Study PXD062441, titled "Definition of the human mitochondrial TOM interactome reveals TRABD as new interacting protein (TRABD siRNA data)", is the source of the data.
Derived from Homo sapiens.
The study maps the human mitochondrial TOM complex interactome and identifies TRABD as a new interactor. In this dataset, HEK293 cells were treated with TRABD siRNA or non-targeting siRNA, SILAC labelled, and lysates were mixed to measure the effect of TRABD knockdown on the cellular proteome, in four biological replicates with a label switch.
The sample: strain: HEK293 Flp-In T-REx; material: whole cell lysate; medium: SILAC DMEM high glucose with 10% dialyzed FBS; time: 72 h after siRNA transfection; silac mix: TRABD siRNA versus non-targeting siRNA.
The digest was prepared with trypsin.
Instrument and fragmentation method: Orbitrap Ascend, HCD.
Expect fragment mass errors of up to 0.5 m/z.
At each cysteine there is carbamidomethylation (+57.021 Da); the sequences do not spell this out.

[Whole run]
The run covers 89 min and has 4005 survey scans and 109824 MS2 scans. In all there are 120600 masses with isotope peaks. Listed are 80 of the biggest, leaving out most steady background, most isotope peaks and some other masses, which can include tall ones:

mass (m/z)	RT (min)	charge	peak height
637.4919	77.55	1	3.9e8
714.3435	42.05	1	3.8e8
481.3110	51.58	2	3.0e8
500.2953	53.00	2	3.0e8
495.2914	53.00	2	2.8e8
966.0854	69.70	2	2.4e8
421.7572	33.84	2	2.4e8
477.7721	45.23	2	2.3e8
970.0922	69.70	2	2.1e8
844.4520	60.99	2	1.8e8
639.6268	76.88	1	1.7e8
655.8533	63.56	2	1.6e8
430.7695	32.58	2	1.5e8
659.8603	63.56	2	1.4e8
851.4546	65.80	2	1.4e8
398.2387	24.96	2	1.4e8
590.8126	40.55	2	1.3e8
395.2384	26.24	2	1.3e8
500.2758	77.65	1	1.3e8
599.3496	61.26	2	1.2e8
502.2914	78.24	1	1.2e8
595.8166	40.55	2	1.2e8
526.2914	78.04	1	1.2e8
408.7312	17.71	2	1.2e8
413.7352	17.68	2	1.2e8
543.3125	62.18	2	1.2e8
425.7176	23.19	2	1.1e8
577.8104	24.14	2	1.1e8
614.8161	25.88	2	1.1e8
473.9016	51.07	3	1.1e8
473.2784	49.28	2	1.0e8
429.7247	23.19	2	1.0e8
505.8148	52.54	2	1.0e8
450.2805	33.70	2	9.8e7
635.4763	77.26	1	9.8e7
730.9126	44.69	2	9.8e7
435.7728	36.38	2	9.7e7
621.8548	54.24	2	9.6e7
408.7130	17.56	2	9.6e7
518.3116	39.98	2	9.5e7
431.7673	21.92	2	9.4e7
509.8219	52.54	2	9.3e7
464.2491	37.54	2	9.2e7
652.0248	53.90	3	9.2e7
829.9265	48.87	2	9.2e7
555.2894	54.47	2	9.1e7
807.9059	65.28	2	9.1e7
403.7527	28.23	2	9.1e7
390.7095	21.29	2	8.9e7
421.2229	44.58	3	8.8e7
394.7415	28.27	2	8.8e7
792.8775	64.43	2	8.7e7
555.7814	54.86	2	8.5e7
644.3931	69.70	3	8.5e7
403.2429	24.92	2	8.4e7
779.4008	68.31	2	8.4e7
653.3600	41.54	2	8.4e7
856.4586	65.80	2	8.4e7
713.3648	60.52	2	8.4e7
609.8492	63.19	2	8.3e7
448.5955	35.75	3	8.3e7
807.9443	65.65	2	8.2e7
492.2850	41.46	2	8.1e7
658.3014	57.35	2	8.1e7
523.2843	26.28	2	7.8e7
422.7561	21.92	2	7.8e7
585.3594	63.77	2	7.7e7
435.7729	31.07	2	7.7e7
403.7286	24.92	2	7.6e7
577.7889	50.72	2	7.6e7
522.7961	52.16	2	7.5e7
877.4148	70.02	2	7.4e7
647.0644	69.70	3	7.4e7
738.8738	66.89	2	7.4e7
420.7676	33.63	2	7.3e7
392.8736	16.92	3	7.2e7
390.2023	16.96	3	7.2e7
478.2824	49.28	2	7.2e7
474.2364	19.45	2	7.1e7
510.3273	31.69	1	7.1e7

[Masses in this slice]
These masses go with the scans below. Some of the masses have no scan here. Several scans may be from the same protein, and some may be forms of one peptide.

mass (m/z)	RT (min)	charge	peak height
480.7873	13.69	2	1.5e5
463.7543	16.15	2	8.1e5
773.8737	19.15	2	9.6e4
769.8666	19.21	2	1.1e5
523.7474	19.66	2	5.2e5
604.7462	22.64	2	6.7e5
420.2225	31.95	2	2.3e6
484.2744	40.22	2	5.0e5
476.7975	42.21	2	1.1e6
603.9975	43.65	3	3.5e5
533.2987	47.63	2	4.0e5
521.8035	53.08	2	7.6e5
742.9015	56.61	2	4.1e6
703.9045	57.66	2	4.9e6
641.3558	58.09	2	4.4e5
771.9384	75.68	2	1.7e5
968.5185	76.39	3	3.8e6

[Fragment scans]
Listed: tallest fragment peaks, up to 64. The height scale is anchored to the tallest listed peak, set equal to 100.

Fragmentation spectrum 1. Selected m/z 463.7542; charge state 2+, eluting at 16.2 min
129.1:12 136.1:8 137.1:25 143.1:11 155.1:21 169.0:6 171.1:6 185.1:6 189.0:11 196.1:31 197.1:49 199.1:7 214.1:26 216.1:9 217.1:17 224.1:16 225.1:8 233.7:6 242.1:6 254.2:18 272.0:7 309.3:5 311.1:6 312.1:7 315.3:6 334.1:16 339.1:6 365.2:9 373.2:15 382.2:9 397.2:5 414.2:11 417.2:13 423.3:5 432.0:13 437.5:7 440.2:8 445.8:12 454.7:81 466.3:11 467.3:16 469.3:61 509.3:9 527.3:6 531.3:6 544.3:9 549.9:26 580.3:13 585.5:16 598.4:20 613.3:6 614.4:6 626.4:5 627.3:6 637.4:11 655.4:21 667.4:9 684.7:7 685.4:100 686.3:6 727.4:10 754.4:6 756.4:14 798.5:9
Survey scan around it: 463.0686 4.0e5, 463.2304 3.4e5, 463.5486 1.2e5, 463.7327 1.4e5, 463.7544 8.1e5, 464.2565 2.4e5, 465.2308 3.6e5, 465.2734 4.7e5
Marked peaks: 155.1: y1 +K[Label:13C(6)15N(2)], 254.2: y2 +V, 382.2: y3 +Q, 469.3: y4 +S, 598.4: y5 +E, 685.4: y6 +S, 798.5: y7 +L, 242.1: b2 +QL, 137.1: y1-18, 365.2: y3-17, 580.3: y5-18, 667.4: y6-18, 224.1: b2-18, 311.1: b3-18, 312.1: b3-17, 440.2: b4-18, 527.3: b5-18, 655.4: b6-18, 754.4: b7-18, 214.1: a2, 454.7: prec-18^2+, 686.3: y6 M+1
Peptide: QLSESQVK[Label:13C(6)15N(2)]
Est. probability: 99%
Runners-up: none in contention
Protein: Serine/threonine-protein phosphatase 2A catalytic subunit alpha isoform (PPP2CA, P67775)

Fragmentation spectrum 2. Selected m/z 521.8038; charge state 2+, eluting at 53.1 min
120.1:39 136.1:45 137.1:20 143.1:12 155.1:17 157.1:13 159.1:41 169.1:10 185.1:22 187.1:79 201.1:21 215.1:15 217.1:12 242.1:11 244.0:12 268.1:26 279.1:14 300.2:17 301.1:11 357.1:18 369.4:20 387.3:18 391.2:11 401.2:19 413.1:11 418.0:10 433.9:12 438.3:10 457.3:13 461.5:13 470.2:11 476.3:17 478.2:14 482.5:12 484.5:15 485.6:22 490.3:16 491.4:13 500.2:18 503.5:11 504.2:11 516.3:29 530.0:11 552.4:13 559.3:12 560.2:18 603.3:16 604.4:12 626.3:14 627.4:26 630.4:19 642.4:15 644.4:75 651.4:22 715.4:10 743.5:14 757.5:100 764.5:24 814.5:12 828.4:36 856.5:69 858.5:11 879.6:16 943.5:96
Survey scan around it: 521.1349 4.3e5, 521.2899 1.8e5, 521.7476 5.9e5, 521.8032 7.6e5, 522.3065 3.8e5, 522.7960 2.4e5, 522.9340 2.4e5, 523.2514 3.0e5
Marked peaks: 155.1: y1 +K[Label:13C(6)15N(2)], 401.2: y3 +FV, 516.3: y4 +D, 644.4: y5 +Q, 757.5: y6 +I, 856.5: y7 +V, 943.5: y8 +S, 187.1: b2 +VS, 642.4: b6, 626.3: y5-18, 627.4: y5-17, 169.1: b2-18, 268.1: b3-18, 159.1: a2, 120.1: F immonium
Peptide: VSVIQDFVK[Label:13C(6)15N(2)]
Est. probability: 99%
Runners-up: none in contention
Protein: CGG triplet repeat-binding protein 1 (CGGBP1, Q9UFW8)

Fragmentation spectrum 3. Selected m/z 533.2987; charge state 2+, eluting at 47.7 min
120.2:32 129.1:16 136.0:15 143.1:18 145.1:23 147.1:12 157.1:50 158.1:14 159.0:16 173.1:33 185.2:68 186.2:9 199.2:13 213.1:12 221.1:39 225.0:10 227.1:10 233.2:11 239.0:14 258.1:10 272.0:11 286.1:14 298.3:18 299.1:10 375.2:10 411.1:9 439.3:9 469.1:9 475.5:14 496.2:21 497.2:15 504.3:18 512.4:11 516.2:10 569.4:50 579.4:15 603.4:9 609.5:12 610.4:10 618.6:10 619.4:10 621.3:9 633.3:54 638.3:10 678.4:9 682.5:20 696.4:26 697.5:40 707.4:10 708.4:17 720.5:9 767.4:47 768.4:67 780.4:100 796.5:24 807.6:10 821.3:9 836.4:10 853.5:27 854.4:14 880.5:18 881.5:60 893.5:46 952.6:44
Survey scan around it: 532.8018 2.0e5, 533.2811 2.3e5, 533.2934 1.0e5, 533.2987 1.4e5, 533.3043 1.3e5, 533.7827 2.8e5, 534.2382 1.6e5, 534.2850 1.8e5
Marked peaks: 298.3: y2 +LR[Label:13C(6)15N(4)], 512.4: y4 +TI, 569.4: y5 +G, 682.5: y6 +L, 796.5: y7 +N, 853.5: y8 +G, 213.1: b2 +DP, 768.4: b8, 881.5: b9 +L, 638.3: b7-17, 185.2: y1 or a2, 854.4: y8 M+1
Peptide: DPGNLGTILR[Label:13C(6)15N(4)]
Est. probability: 99%
Runners-up: none in contention
Protein: rRNA methyltransferase 3, mitochondrial (MRM3, Q9HC36)

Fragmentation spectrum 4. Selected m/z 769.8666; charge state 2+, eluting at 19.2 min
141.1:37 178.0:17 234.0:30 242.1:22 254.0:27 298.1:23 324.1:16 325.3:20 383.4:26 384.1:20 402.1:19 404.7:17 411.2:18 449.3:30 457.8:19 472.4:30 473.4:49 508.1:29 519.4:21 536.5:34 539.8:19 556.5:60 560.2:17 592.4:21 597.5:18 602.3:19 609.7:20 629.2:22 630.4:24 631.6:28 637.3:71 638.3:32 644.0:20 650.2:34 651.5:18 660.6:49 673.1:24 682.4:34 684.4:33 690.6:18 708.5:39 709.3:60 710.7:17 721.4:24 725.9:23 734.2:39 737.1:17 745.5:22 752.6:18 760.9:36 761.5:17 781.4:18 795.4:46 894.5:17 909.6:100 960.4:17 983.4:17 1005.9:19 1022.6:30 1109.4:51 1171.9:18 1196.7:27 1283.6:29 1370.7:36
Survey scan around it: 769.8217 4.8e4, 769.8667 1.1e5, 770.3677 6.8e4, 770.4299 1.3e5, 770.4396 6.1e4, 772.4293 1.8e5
Marked peaks: 234.0: y2 +SK, 449.3: y4 +SQ, 536.5: y5 +S, 637.3: y6 +T, 708.5: y7 +A, 795.4: y8 +S, 909.6: y9 +N, 1022.6: y10 +L, 1109.4: y11 +S, 1196.7: y12 +S, 1283.6: y13 +S, 1370.7: y14 +S, 734.2: y15^2+ +P, 630.4: b7, 325.3: b4-18, 141.1: a2, 402.1: a5, 602.3: a7, 760.9: prec-18^2+, 638.3: y6 M+1
Peptide: APSSSSLNSATSSQSK
Est. probability: 99%
Runners-up: none in contention
Protein: DnaJ homolog subfamily C member 21 (DNAJC21, Q5F1R6)

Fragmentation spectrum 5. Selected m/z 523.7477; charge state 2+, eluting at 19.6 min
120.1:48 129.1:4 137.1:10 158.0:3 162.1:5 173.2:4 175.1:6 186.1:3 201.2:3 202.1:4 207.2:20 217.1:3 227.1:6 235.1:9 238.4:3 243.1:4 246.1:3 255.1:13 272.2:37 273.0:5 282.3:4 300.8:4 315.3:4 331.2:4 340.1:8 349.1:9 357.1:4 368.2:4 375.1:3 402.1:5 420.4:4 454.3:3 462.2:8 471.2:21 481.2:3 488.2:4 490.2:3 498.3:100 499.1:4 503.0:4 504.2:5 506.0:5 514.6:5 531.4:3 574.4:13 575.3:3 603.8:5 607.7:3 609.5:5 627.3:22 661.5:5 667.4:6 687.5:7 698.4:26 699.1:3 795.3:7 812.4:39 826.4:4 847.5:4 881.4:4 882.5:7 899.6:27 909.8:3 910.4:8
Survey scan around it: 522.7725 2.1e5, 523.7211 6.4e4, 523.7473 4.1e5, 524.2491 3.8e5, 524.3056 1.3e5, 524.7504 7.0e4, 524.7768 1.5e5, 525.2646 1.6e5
Marked peaks: 175.1: y1 +R, 272.2: y2 +P, 498.3: y4 +PE, 627.3: y5 +E, 698.4: y6 +A, 812.4: y7 +N, 899.6: y8 +S, 235.1: b2 +FS, 349.1: b3 +N, 255.1: y2-17, 481.2: y4-17, 881.4: y8-18, 882.5: y8-17, 217.1: b2-18, 331.2: b3-18, 402.1: b4-18, 207.2: a2, 499.1: y4 M+1
Peptide: FSNAEPEPR
Est. probability: 99%
Runners-up: none in contention
Protein: Septin-8 (SEPTIN8, Q92599)

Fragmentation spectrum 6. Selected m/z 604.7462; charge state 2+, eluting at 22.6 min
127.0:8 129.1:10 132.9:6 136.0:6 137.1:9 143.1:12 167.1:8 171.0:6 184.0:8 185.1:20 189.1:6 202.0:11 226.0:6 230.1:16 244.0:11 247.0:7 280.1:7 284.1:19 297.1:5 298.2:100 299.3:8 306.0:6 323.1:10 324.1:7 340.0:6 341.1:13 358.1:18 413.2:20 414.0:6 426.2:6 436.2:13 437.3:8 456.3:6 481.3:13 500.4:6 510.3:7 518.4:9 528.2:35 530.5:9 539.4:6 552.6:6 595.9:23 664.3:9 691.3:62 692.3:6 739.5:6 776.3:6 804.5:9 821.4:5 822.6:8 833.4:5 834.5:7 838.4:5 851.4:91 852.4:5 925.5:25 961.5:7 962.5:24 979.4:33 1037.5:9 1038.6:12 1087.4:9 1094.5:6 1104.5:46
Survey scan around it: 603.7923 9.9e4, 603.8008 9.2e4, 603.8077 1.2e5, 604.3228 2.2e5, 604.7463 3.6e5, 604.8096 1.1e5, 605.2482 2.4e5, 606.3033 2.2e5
Marked peaks: 185.1: y1 +R[Label:13C(6)15N(4)], 298.2: y2 +I, 413.2: y3 +D, 528.2: y4 +D, 691.3: y5 +Y, 851.4: y6 +C, 426.2: y6^2+, 979.4: y7 +Q, 1094.5: y8 +D, 230.1: b2 +ND, 358.1: b3 +Q, 167.1: y1-18, 510.3: y4-18, 833.4: y6-18, 961.5: y7-18, 481.3: y7-18^2+, 340.0: b3-18, 341.1: b3-17, 664.3: b5-17, 202.0: a2, 595.9: prec-18^2+, 136.0: Y immonium, 414.0: y3 M+1, 692.3: y5 M+1, 852.4: y6 M+1
Peptide: NDQCYDDIR[Label:13C(6)15N(4)]
Est. probability: 99%
Runners-up: none in contention
Protein: Coronin-1C (CORO1C, Q9ULV4)

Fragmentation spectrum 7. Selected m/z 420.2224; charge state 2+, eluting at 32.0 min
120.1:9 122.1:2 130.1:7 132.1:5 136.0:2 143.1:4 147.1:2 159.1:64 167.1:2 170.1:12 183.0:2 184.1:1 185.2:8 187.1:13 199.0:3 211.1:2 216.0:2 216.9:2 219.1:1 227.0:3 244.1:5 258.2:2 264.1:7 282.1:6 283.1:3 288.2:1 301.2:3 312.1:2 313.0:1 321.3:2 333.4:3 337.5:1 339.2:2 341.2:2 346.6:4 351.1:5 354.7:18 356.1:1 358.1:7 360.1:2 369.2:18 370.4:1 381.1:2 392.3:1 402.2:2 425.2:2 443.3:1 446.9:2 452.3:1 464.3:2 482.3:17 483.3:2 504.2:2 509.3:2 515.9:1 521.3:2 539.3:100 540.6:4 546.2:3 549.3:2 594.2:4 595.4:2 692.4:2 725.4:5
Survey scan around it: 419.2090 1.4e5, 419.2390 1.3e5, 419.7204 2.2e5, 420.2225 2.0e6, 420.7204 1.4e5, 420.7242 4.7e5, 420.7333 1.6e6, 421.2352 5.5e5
Marked peaks: 185.2: y1 +R[Label:13C(6)15N(4)], 282.1: y2 +P, 369.2: y3 +S, 482.3: y4 +I, 539.3: y5 +G, 725.4: y6 +W, 301.2: b3 +GGW, 358.1: b4 +G, 264.1: y2-18, 351.1: y3-18, 464.3: y4-18, 354.7: y6-18^2+ or y6-17^2+, 159.1: W immonium, 483.3: y4 M+1
Peptide: GGWGISPR[Label:13C(6)15N(4)]
Est. probability: 99%
Runners-up: none in contention
Protein: Serine/threonine-protein phosphatase 2A catalytic subunit alpha isoform (PPP2CA, P67775) (or a close relative)

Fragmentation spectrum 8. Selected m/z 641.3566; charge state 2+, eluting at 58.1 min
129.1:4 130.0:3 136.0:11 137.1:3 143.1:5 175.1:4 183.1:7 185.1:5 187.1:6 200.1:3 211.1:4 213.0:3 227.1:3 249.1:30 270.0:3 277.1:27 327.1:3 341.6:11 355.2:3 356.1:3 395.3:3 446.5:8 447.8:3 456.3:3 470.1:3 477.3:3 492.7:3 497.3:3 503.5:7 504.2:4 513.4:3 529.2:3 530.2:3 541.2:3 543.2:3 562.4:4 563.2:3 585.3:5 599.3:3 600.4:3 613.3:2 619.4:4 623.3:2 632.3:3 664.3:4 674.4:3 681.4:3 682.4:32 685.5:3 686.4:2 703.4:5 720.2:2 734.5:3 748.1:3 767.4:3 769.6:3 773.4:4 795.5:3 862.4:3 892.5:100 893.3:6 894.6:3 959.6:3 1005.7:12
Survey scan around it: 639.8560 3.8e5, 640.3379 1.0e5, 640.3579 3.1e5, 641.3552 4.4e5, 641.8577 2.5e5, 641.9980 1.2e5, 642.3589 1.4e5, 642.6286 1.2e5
Marked peaks: 185.1: y1 +R[Label:13C(6)15N(4)], 456.3: y4 +EAA, 682.4: y6 +PE, 341.6: y6^2+, 795.5: y7 +L, 892.5: y8 +P, 446.5: y8^2+, 1005.7: y9 +I, 277.1: b2 +IY, 600.4: b5 +IPL, 664.3: y6-18, 249.1: a2, 136.0: Y immonium
Peptide: IYIPLPEEAAR[Label:13C(6)15N(4)]
Est. probability: 99%
Runners-up: none in contention
Protein: Vacuolar protein sorting-associated protein 4A (VPS4A, Q9UN37)

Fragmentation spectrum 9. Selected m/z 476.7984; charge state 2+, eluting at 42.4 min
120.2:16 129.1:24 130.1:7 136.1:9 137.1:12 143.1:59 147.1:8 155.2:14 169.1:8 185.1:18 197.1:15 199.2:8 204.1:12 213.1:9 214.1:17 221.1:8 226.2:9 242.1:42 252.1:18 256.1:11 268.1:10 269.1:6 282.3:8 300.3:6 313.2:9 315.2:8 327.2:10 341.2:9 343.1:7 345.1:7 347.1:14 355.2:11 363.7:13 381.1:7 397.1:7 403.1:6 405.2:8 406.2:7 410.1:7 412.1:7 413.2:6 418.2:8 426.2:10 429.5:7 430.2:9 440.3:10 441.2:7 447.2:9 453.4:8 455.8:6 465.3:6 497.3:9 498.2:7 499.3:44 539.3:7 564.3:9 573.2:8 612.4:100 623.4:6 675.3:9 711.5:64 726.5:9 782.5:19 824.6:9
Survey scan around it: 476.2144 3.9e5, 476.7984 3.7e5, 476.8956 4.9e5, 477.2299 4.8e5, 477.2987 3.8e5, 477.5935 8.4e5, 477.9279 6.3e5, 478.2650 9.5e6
Marked peaks: 155.2: y1 +K[Label:13C(6)15N(2)], 355.2: y3 +SL, 499.3: y5 +GS, 612.4: y6 +L, 711.5: y7 +V, 824.6: y8 +L, 129.1: b2 +GA, 242.1: b3 +L, 341.2: b4 +V, 137.1: y1-18, 214.1: a3, 313.2: a4
Peptide: GALVLGSSLK[Label:13C(6)15N(2)]
Est. probability: 99%
Runners-up: none in contention
Protein: Glycogenin-1 (GYG1, P46976)

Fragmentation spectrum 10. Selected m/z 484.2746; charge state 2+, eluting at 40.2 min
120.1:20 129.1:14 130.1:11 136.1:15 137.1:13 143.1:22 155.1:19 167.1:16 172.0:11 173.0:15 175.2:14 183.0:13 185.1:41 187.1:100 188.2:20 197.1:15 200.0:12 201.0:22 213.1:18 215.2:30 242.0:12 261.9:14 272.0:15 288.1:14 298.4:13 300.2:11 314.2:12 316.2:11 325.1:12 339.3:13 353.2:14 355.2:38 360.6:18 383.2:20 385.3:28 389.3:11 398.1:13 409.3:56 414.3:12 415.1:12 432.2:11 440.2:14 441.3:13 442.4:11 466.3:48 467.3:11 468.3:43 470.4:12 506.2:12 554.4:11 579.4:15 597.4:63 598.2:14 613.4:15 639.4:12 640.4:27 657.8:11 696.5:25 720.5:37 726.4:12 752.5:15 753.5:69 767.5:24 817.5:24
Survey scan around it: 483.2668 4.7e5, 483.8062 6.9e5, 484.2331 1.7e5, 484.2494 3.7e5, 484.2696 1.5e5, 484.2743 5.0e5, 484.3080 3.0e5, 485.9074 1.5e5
Marked peaks: 185.1: y1 +R[Label:13C(6)15N(4)], 242.0: y2 +G, 355.2: y3 +L, 468.3: y4 +L, 597.4: y5 +E, 696.5: y6 +V, 767.5: y7 +A, 201.0: b2 +EA, 272.0: b3 +A, 613.4: b6 +VEL, 726.4: b7 +L, 167.1: y1-18, 579.4: y5-18, 183.0: b2-18, 353.2: b4-18, 173.0: a2, 598.2: y5 M+1
Peptide: EAAVELLGR[Label:13C(6)15N(4)]
Est. probability: 99%
Runners-up: none in contention
Protein: Nipped-B-like protein (NIPBL, Q6KC79)

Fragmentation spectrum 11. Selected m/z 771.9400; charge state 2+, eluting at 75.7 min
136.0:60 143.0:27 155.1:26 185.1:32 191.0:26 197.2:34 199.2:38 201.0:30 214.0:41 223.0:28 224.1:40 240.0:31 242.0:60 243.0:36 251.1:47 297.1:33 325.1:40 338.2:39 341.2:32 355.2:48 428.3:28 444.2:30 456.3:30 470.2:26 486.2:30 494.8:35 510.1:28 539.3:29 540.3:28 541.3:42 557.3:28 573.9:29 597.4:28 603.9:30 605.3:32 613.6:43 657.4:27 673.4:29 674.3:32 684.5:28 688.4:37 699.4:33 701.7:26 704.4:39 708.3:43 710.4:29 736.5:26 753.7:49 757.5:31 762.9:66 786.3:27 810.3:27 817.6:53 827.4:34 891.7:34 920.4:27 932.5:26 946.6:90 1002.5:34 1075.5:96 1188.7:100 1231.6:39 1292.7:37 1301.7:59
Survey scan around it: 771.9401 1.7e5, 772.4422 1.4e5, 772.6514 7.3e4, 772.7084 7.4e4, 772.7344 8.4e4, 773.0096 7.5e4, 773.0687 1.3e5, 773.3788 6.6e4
Marked peaks: 185.1: y1 +R[Label:13C(6)15N(4)], 456.3: y4 +SLA, 557.3: y5 +T, 704.4: y6 +F, 817.6: y7 +I, 946.6: y8 +E, 1075.5: y9 +E, 1188.7: y10 +L, 1301.7: y11 +I, 242.0: b2 +QL, 355.2: b3 +I, 597.4: b5 +LE, 539.3: y5-18, 224.1: b2-18, 338.2: b3-17, 214.0: a2, 762.9: prec-18^2+
Peptide: QLILEEIFTSLAR[Label:13C(6)15N(4)]
Est. probability: 99%
Runners-up: none in contention
Protein: Nipped-B-like protein (NIPBL, Q6KC79)

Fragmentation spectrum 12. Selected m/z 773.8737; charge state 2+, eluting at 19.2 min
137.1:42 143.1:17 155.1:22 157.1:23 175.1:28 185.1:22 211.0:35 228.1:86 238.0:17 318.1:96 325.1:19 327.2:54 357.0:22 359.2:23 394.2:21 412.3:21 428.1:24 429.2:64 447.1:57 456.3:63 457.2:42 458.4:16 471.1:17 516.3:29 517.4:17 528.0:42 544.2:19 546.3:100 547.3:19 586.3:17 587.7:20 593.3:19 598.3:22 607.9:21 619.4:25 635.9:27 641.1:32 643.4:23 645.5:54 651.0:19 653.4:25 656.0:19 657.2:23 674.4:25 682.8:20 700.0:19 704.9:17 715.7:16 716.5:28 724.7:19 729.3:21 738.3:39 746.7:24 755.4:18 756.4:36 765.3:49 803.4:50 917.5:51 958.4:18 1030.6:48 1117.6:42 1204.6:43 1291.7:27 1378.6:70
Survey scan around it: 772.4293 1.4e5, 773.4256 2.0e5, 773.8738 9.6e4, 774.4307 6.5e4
Compared with scan 4, this peptide measures about 8.01 Da heavier. Shifted by that mass: scan 4's y5 to 544.2, y6 to 645.5, y7 to 716.5, y8 to 803.4, y9 to 917.5.
Marked peaks: 155.1: y1 +K[Label:13C(6)15N(2)], 544.2: y5, 645.5: y6 +T, 716.5: y7 +A, 803.4: y8 +S, 917.5: y9 +N, 1030.6: y10 +L, 1117.6: y11 +S, 1204.6: y12 +S, 1291.7: y13 +S, 1378.6: y14 +S, 738.3: y15^2+ +P, 137.1: y1-18, 412.3: b5-18, 228.1: a3, 765.3: prec-18^2+
Peptide: APSSSSLNSATSSQSK[Label:13C(6)15N(2)]
Est. probability: 99%
Runners-up: none in contention
Protein: DnaJ homolog subfamily C member 21 (DNAJC21, Q5F1R6)

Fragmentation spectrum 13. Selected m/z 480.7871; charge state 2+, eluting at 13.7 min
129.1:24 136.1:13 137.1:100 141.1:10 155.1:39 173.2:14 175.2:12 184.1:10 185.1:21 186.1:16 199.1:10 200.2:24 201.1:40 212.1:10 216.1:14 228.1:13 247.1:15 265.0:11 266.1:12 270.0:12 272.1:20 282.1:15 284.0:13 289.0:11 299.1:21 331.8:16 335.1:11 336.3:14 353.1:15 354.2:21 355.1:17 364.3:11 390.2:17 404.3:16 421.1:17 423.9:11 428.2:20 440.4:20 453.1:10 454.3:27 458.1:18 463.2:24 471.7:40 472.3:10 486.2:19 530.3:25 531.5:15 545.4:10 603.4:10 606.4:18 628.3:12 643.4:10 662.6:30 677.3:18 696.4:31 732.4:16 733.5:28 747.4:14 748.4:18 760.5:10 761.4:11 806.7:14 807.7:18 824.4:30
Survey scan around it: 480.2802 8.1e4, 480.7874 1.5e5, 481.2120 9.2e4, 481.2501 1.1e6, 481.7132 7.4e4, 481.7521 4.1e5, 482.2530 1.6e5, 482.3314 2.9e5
Marked peaks: 155.1: y1 +K[Label:13C(6)15N(2)], 454.3: y4 +VAE, 696.4: y6 +EI, 824.4: y7 +Q, 265.0: b2 +K[Label:13C(6)15N(2)]Q, 606.4: b5 +EIV, 677.3: b6 +A, 137.1: y1-18, 266.1: y2-18, 247.1: b2-18, 471.7: prec-18^2+
Peptide: K[Label:13C(6)15N(2)]QEIVAEK[Label:13C(6)15N(2)]
Est. probability: 99%
Runners-up: none in contention
Protein: Coronin-1C (CORO1C, Q9ULV4)

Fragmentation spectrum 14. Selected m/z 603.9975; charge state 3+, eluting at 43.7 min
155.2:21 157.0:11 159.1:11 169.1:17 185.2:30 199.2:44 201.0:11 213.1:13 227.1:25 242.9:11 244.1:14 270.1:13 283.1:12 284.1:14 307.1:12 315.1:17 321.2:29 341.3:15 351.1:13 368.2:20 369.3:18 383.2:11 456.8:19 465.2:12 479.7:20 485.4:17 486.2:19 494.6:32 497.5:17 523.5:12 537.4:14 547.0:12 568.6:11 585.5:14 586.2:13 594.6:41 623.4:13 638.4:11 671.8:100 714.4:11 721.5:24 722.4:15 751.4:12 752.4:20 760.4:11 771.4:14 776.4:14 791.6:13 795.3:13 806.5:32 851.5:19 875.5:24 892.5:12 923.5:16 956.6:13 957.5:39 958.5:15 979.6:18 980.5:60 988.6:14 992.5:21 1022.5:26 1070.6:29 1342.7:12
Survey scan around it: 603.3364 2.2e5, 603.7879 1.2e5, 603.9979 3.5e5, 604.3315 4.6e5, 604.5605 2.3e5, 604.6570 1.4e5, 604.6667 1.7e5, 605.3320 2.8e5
Marked peaks: 185.2: y1 +R[Label:13C(6)15N(4)], 321.2: y2 +K[Label:13C(6)15N(2)], 638.4: y5 +DSD, 806.5: y7 +PA, 992.5: y9 +GE, 594.6: y11^2+ +PV, 623.4: y12^2+ +G, 1342.7: y13 +P, 671.8: y13^2+, 721.5: y14^2+ +V, 213.1: b2 +LV, 270.1: b3 +G, 875.5: b10, 341.3: a4, 537.4: a6 or y10-18^2+
Peptide: LVGVVPGPVGEPADSDK[Label:13C(6)15N(2)]R[Label:13C(6)15N(4)]
Est. probability: 99%
Runners-up: none in contention
Protein: Probable cysteine--tRNA ligase, mitochondrial (CARS2, Q9HA77)

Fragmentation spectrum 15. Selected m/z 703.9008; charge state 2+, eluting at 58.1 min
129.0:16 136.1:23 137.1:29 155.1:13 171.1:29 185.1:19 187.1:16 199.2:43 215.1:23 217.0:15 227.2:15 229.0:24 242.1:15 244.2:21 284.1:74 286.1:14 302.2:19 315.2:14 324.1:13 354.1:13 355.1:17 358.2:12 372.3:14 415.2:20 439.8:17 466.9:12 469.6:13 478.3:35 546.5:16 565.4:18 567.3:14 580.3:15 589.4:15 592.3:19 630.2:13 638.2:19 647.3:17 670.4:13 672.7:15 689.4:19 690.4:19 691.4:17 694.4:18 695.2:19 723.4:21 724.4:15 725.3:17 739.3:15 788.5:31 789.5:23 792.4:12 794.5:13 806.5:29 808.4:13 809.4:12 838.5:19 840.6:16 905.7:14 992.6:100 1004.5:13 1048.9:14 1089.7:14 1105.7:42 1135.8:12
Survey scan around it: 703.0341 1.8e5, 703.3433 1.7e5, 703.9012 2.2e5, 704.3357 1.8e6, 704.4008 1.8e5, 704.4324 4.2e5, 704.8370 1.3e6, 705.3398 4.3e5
Marked peaks: 155.1: y1 +K[Label:13C(6)15N(2)], 478.3: y4 +PLI, 592.3: y5 +N, 691.4: y6 +V, 806.5: y7 +D, 992.6: y9 +GE, 1105.7: y10 +I, 302.2: b3 +STL, 415.2: b4 +I, 137.1: y1-18, 788.5: y7-18, 171.1: b2-18, 284.1: b3-18, 695.2: prec-18^2+
Peptide: STLIGEDVNPLIK[Label:13C(6)15N(2)]
Est. probability: 99%
Runners-up: none in contention
Protein: DNA mismatch repair protein Msh3 (MSH3, P20585)

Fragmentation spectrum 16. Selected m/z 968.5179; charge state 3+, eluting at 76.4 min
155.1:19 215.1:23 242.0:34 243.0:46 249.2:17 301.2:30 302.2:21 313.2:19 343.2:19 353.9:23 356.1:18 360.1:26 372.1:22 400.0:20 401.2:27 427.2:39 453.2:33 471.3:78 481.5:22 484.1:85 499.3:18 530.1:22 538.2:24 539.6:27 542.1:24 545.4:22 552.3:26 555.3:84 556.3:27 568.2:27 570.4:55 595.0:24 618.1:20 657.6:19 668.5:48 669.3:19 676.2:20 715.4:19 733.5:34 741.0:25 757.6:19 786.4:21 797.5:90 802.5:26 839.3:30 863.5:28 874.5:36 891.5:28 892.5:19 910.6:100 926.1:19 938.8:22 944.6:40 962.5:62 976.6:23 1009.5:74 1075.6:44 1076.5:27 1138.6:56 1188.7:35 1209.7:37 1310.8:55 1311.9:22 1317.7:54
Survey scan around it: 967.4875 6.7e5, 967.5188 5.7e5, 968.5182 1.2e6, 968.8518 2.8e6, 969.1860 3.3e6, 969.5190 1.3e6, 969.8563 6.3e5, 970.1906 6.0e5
Marked peaks: 155.1: y1 +K[Label:13C(6)15N(2)], 242.0: y2 +S, 313.2: y3 +A, 427.2: y4 +N, 484.1: y5 +G, 555.3: y6 +A, 668.5: y7 +L, 910.6: y9 +LE, 1009.5: y10 +V, 1138.6: y11 +E, 1209.7: y12 +A, 1310.8: y13 +T, 471.3: b6, 570.4: b7 +V, 733.5: b8 +Y, 891.5: b10 +SA, 962.5: b11 +A, 1075.6: b12 +I, 1188.7: b13 +L, 595.0: b13^2+, 1317.7: b14 +E, 741.0: b15^2+ +Y, 552.3: b7-18, 715.4: b8-18, 874.5: b18-18^2+, 797.5: b16^2+ or y8, 556.3: y6 M+1, 669.3: y7 M+1, 1076.5: b12 M+1, 1311.9: y13 M+1
Peptide: VGATAAVYSAAILEYLTAEVLELAGNASK[Label:13C(6)15N(2)]
Est. probability: 99%
Runners-up: none in contention
Protein: Histone H2A.Z (H2AZ1, P0C0S5) (or a close relative)

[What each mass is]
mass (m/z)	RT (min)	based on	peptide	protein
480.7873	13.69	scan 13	K[Label:13C(6)15N(2)]QEIVAEK[Label:13C(6)15N(2)]	CORO1C
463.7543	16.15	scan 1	QLSESQVK[Label:13C(6)15N(2)]	PPP2CA
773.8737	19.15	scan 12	APSSSSLNSATSSQSK[Label:13C(6)15N(2)]	DNAJC21
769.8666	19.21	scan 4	APSSSSLNSATSSQSK	DNAJC21
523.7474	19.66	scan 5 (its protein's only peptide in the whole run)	FSNAEPEPR	SEPTIN8 (rests on one peptide)
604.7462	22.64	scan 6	NDQCYDDIR[Label:13C(6)15N(4)]	CORO1C
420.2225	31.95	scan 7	GGWGISPR[Label:13C(6)15N(4)]	PPP2CA (or a close relative)
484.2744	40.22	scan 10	EAAVELLGR[Label:13C(6)15N(4)]	NIPBL
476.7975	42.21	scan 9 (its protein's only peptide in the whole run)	GALVLGSSLK[Label:13C(6)15N(2)]	GYG1 (rests on one peptide)
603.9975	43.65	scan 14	LVGVVPGPVGEPADSDK[Label:13C(6)15N(2)]R[Label:13C(6)15N(4)]	CARS2
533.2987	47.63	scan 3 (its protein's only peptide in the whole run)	DPGNLGTILR[Label:13C(6)15N(4)]	MRM3 (rests on one peptide)
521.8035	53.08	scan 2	VSVIQDFVK[Label:13C(6)15N(2)]	CGGBP1
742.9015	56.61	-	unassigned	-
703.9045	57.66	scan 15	STLIGEDVNPLIK[Label:13C(6)15N(2)]	MSH3
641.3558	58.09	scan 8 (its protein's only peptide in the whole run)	IYIPLPEEAAR[Label:13C(6)15N(4)]	VPS4A (rests on one peptide)
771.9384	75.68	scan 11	QLILEEIFTSLAR[Label:13C(6)15N(4)]	NIPBL
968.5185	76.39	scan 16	VGATAAVYSAAILEYLTAEVLELAGNASK[Label:13C(6)15N(2)]	H2AZ1 (or a close relative)

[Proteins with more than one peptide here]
- Scans 1 and 7: 2 peptides of Serine/threonine-protein phosphatase 2A catalytic subunit alpha isoform (PPP2CA, P67775). These scans cover residues 22-29 and 207-214 of its 309 residues. 1 of the peptides could also come from a close relative.
- Scans 6 and 13: 2 peptides of Coronin-1C (CORO1C, Q9ULV4). These scans cover residues 20-28 and 205-212 of its 474 residues.
- Scans 10 and 11: 2 peptides of Nipped-B-like protein (NIPBL, Q6KC79). These scans cover residues 1450-1462 and 1829-1837 of its 2804 residues.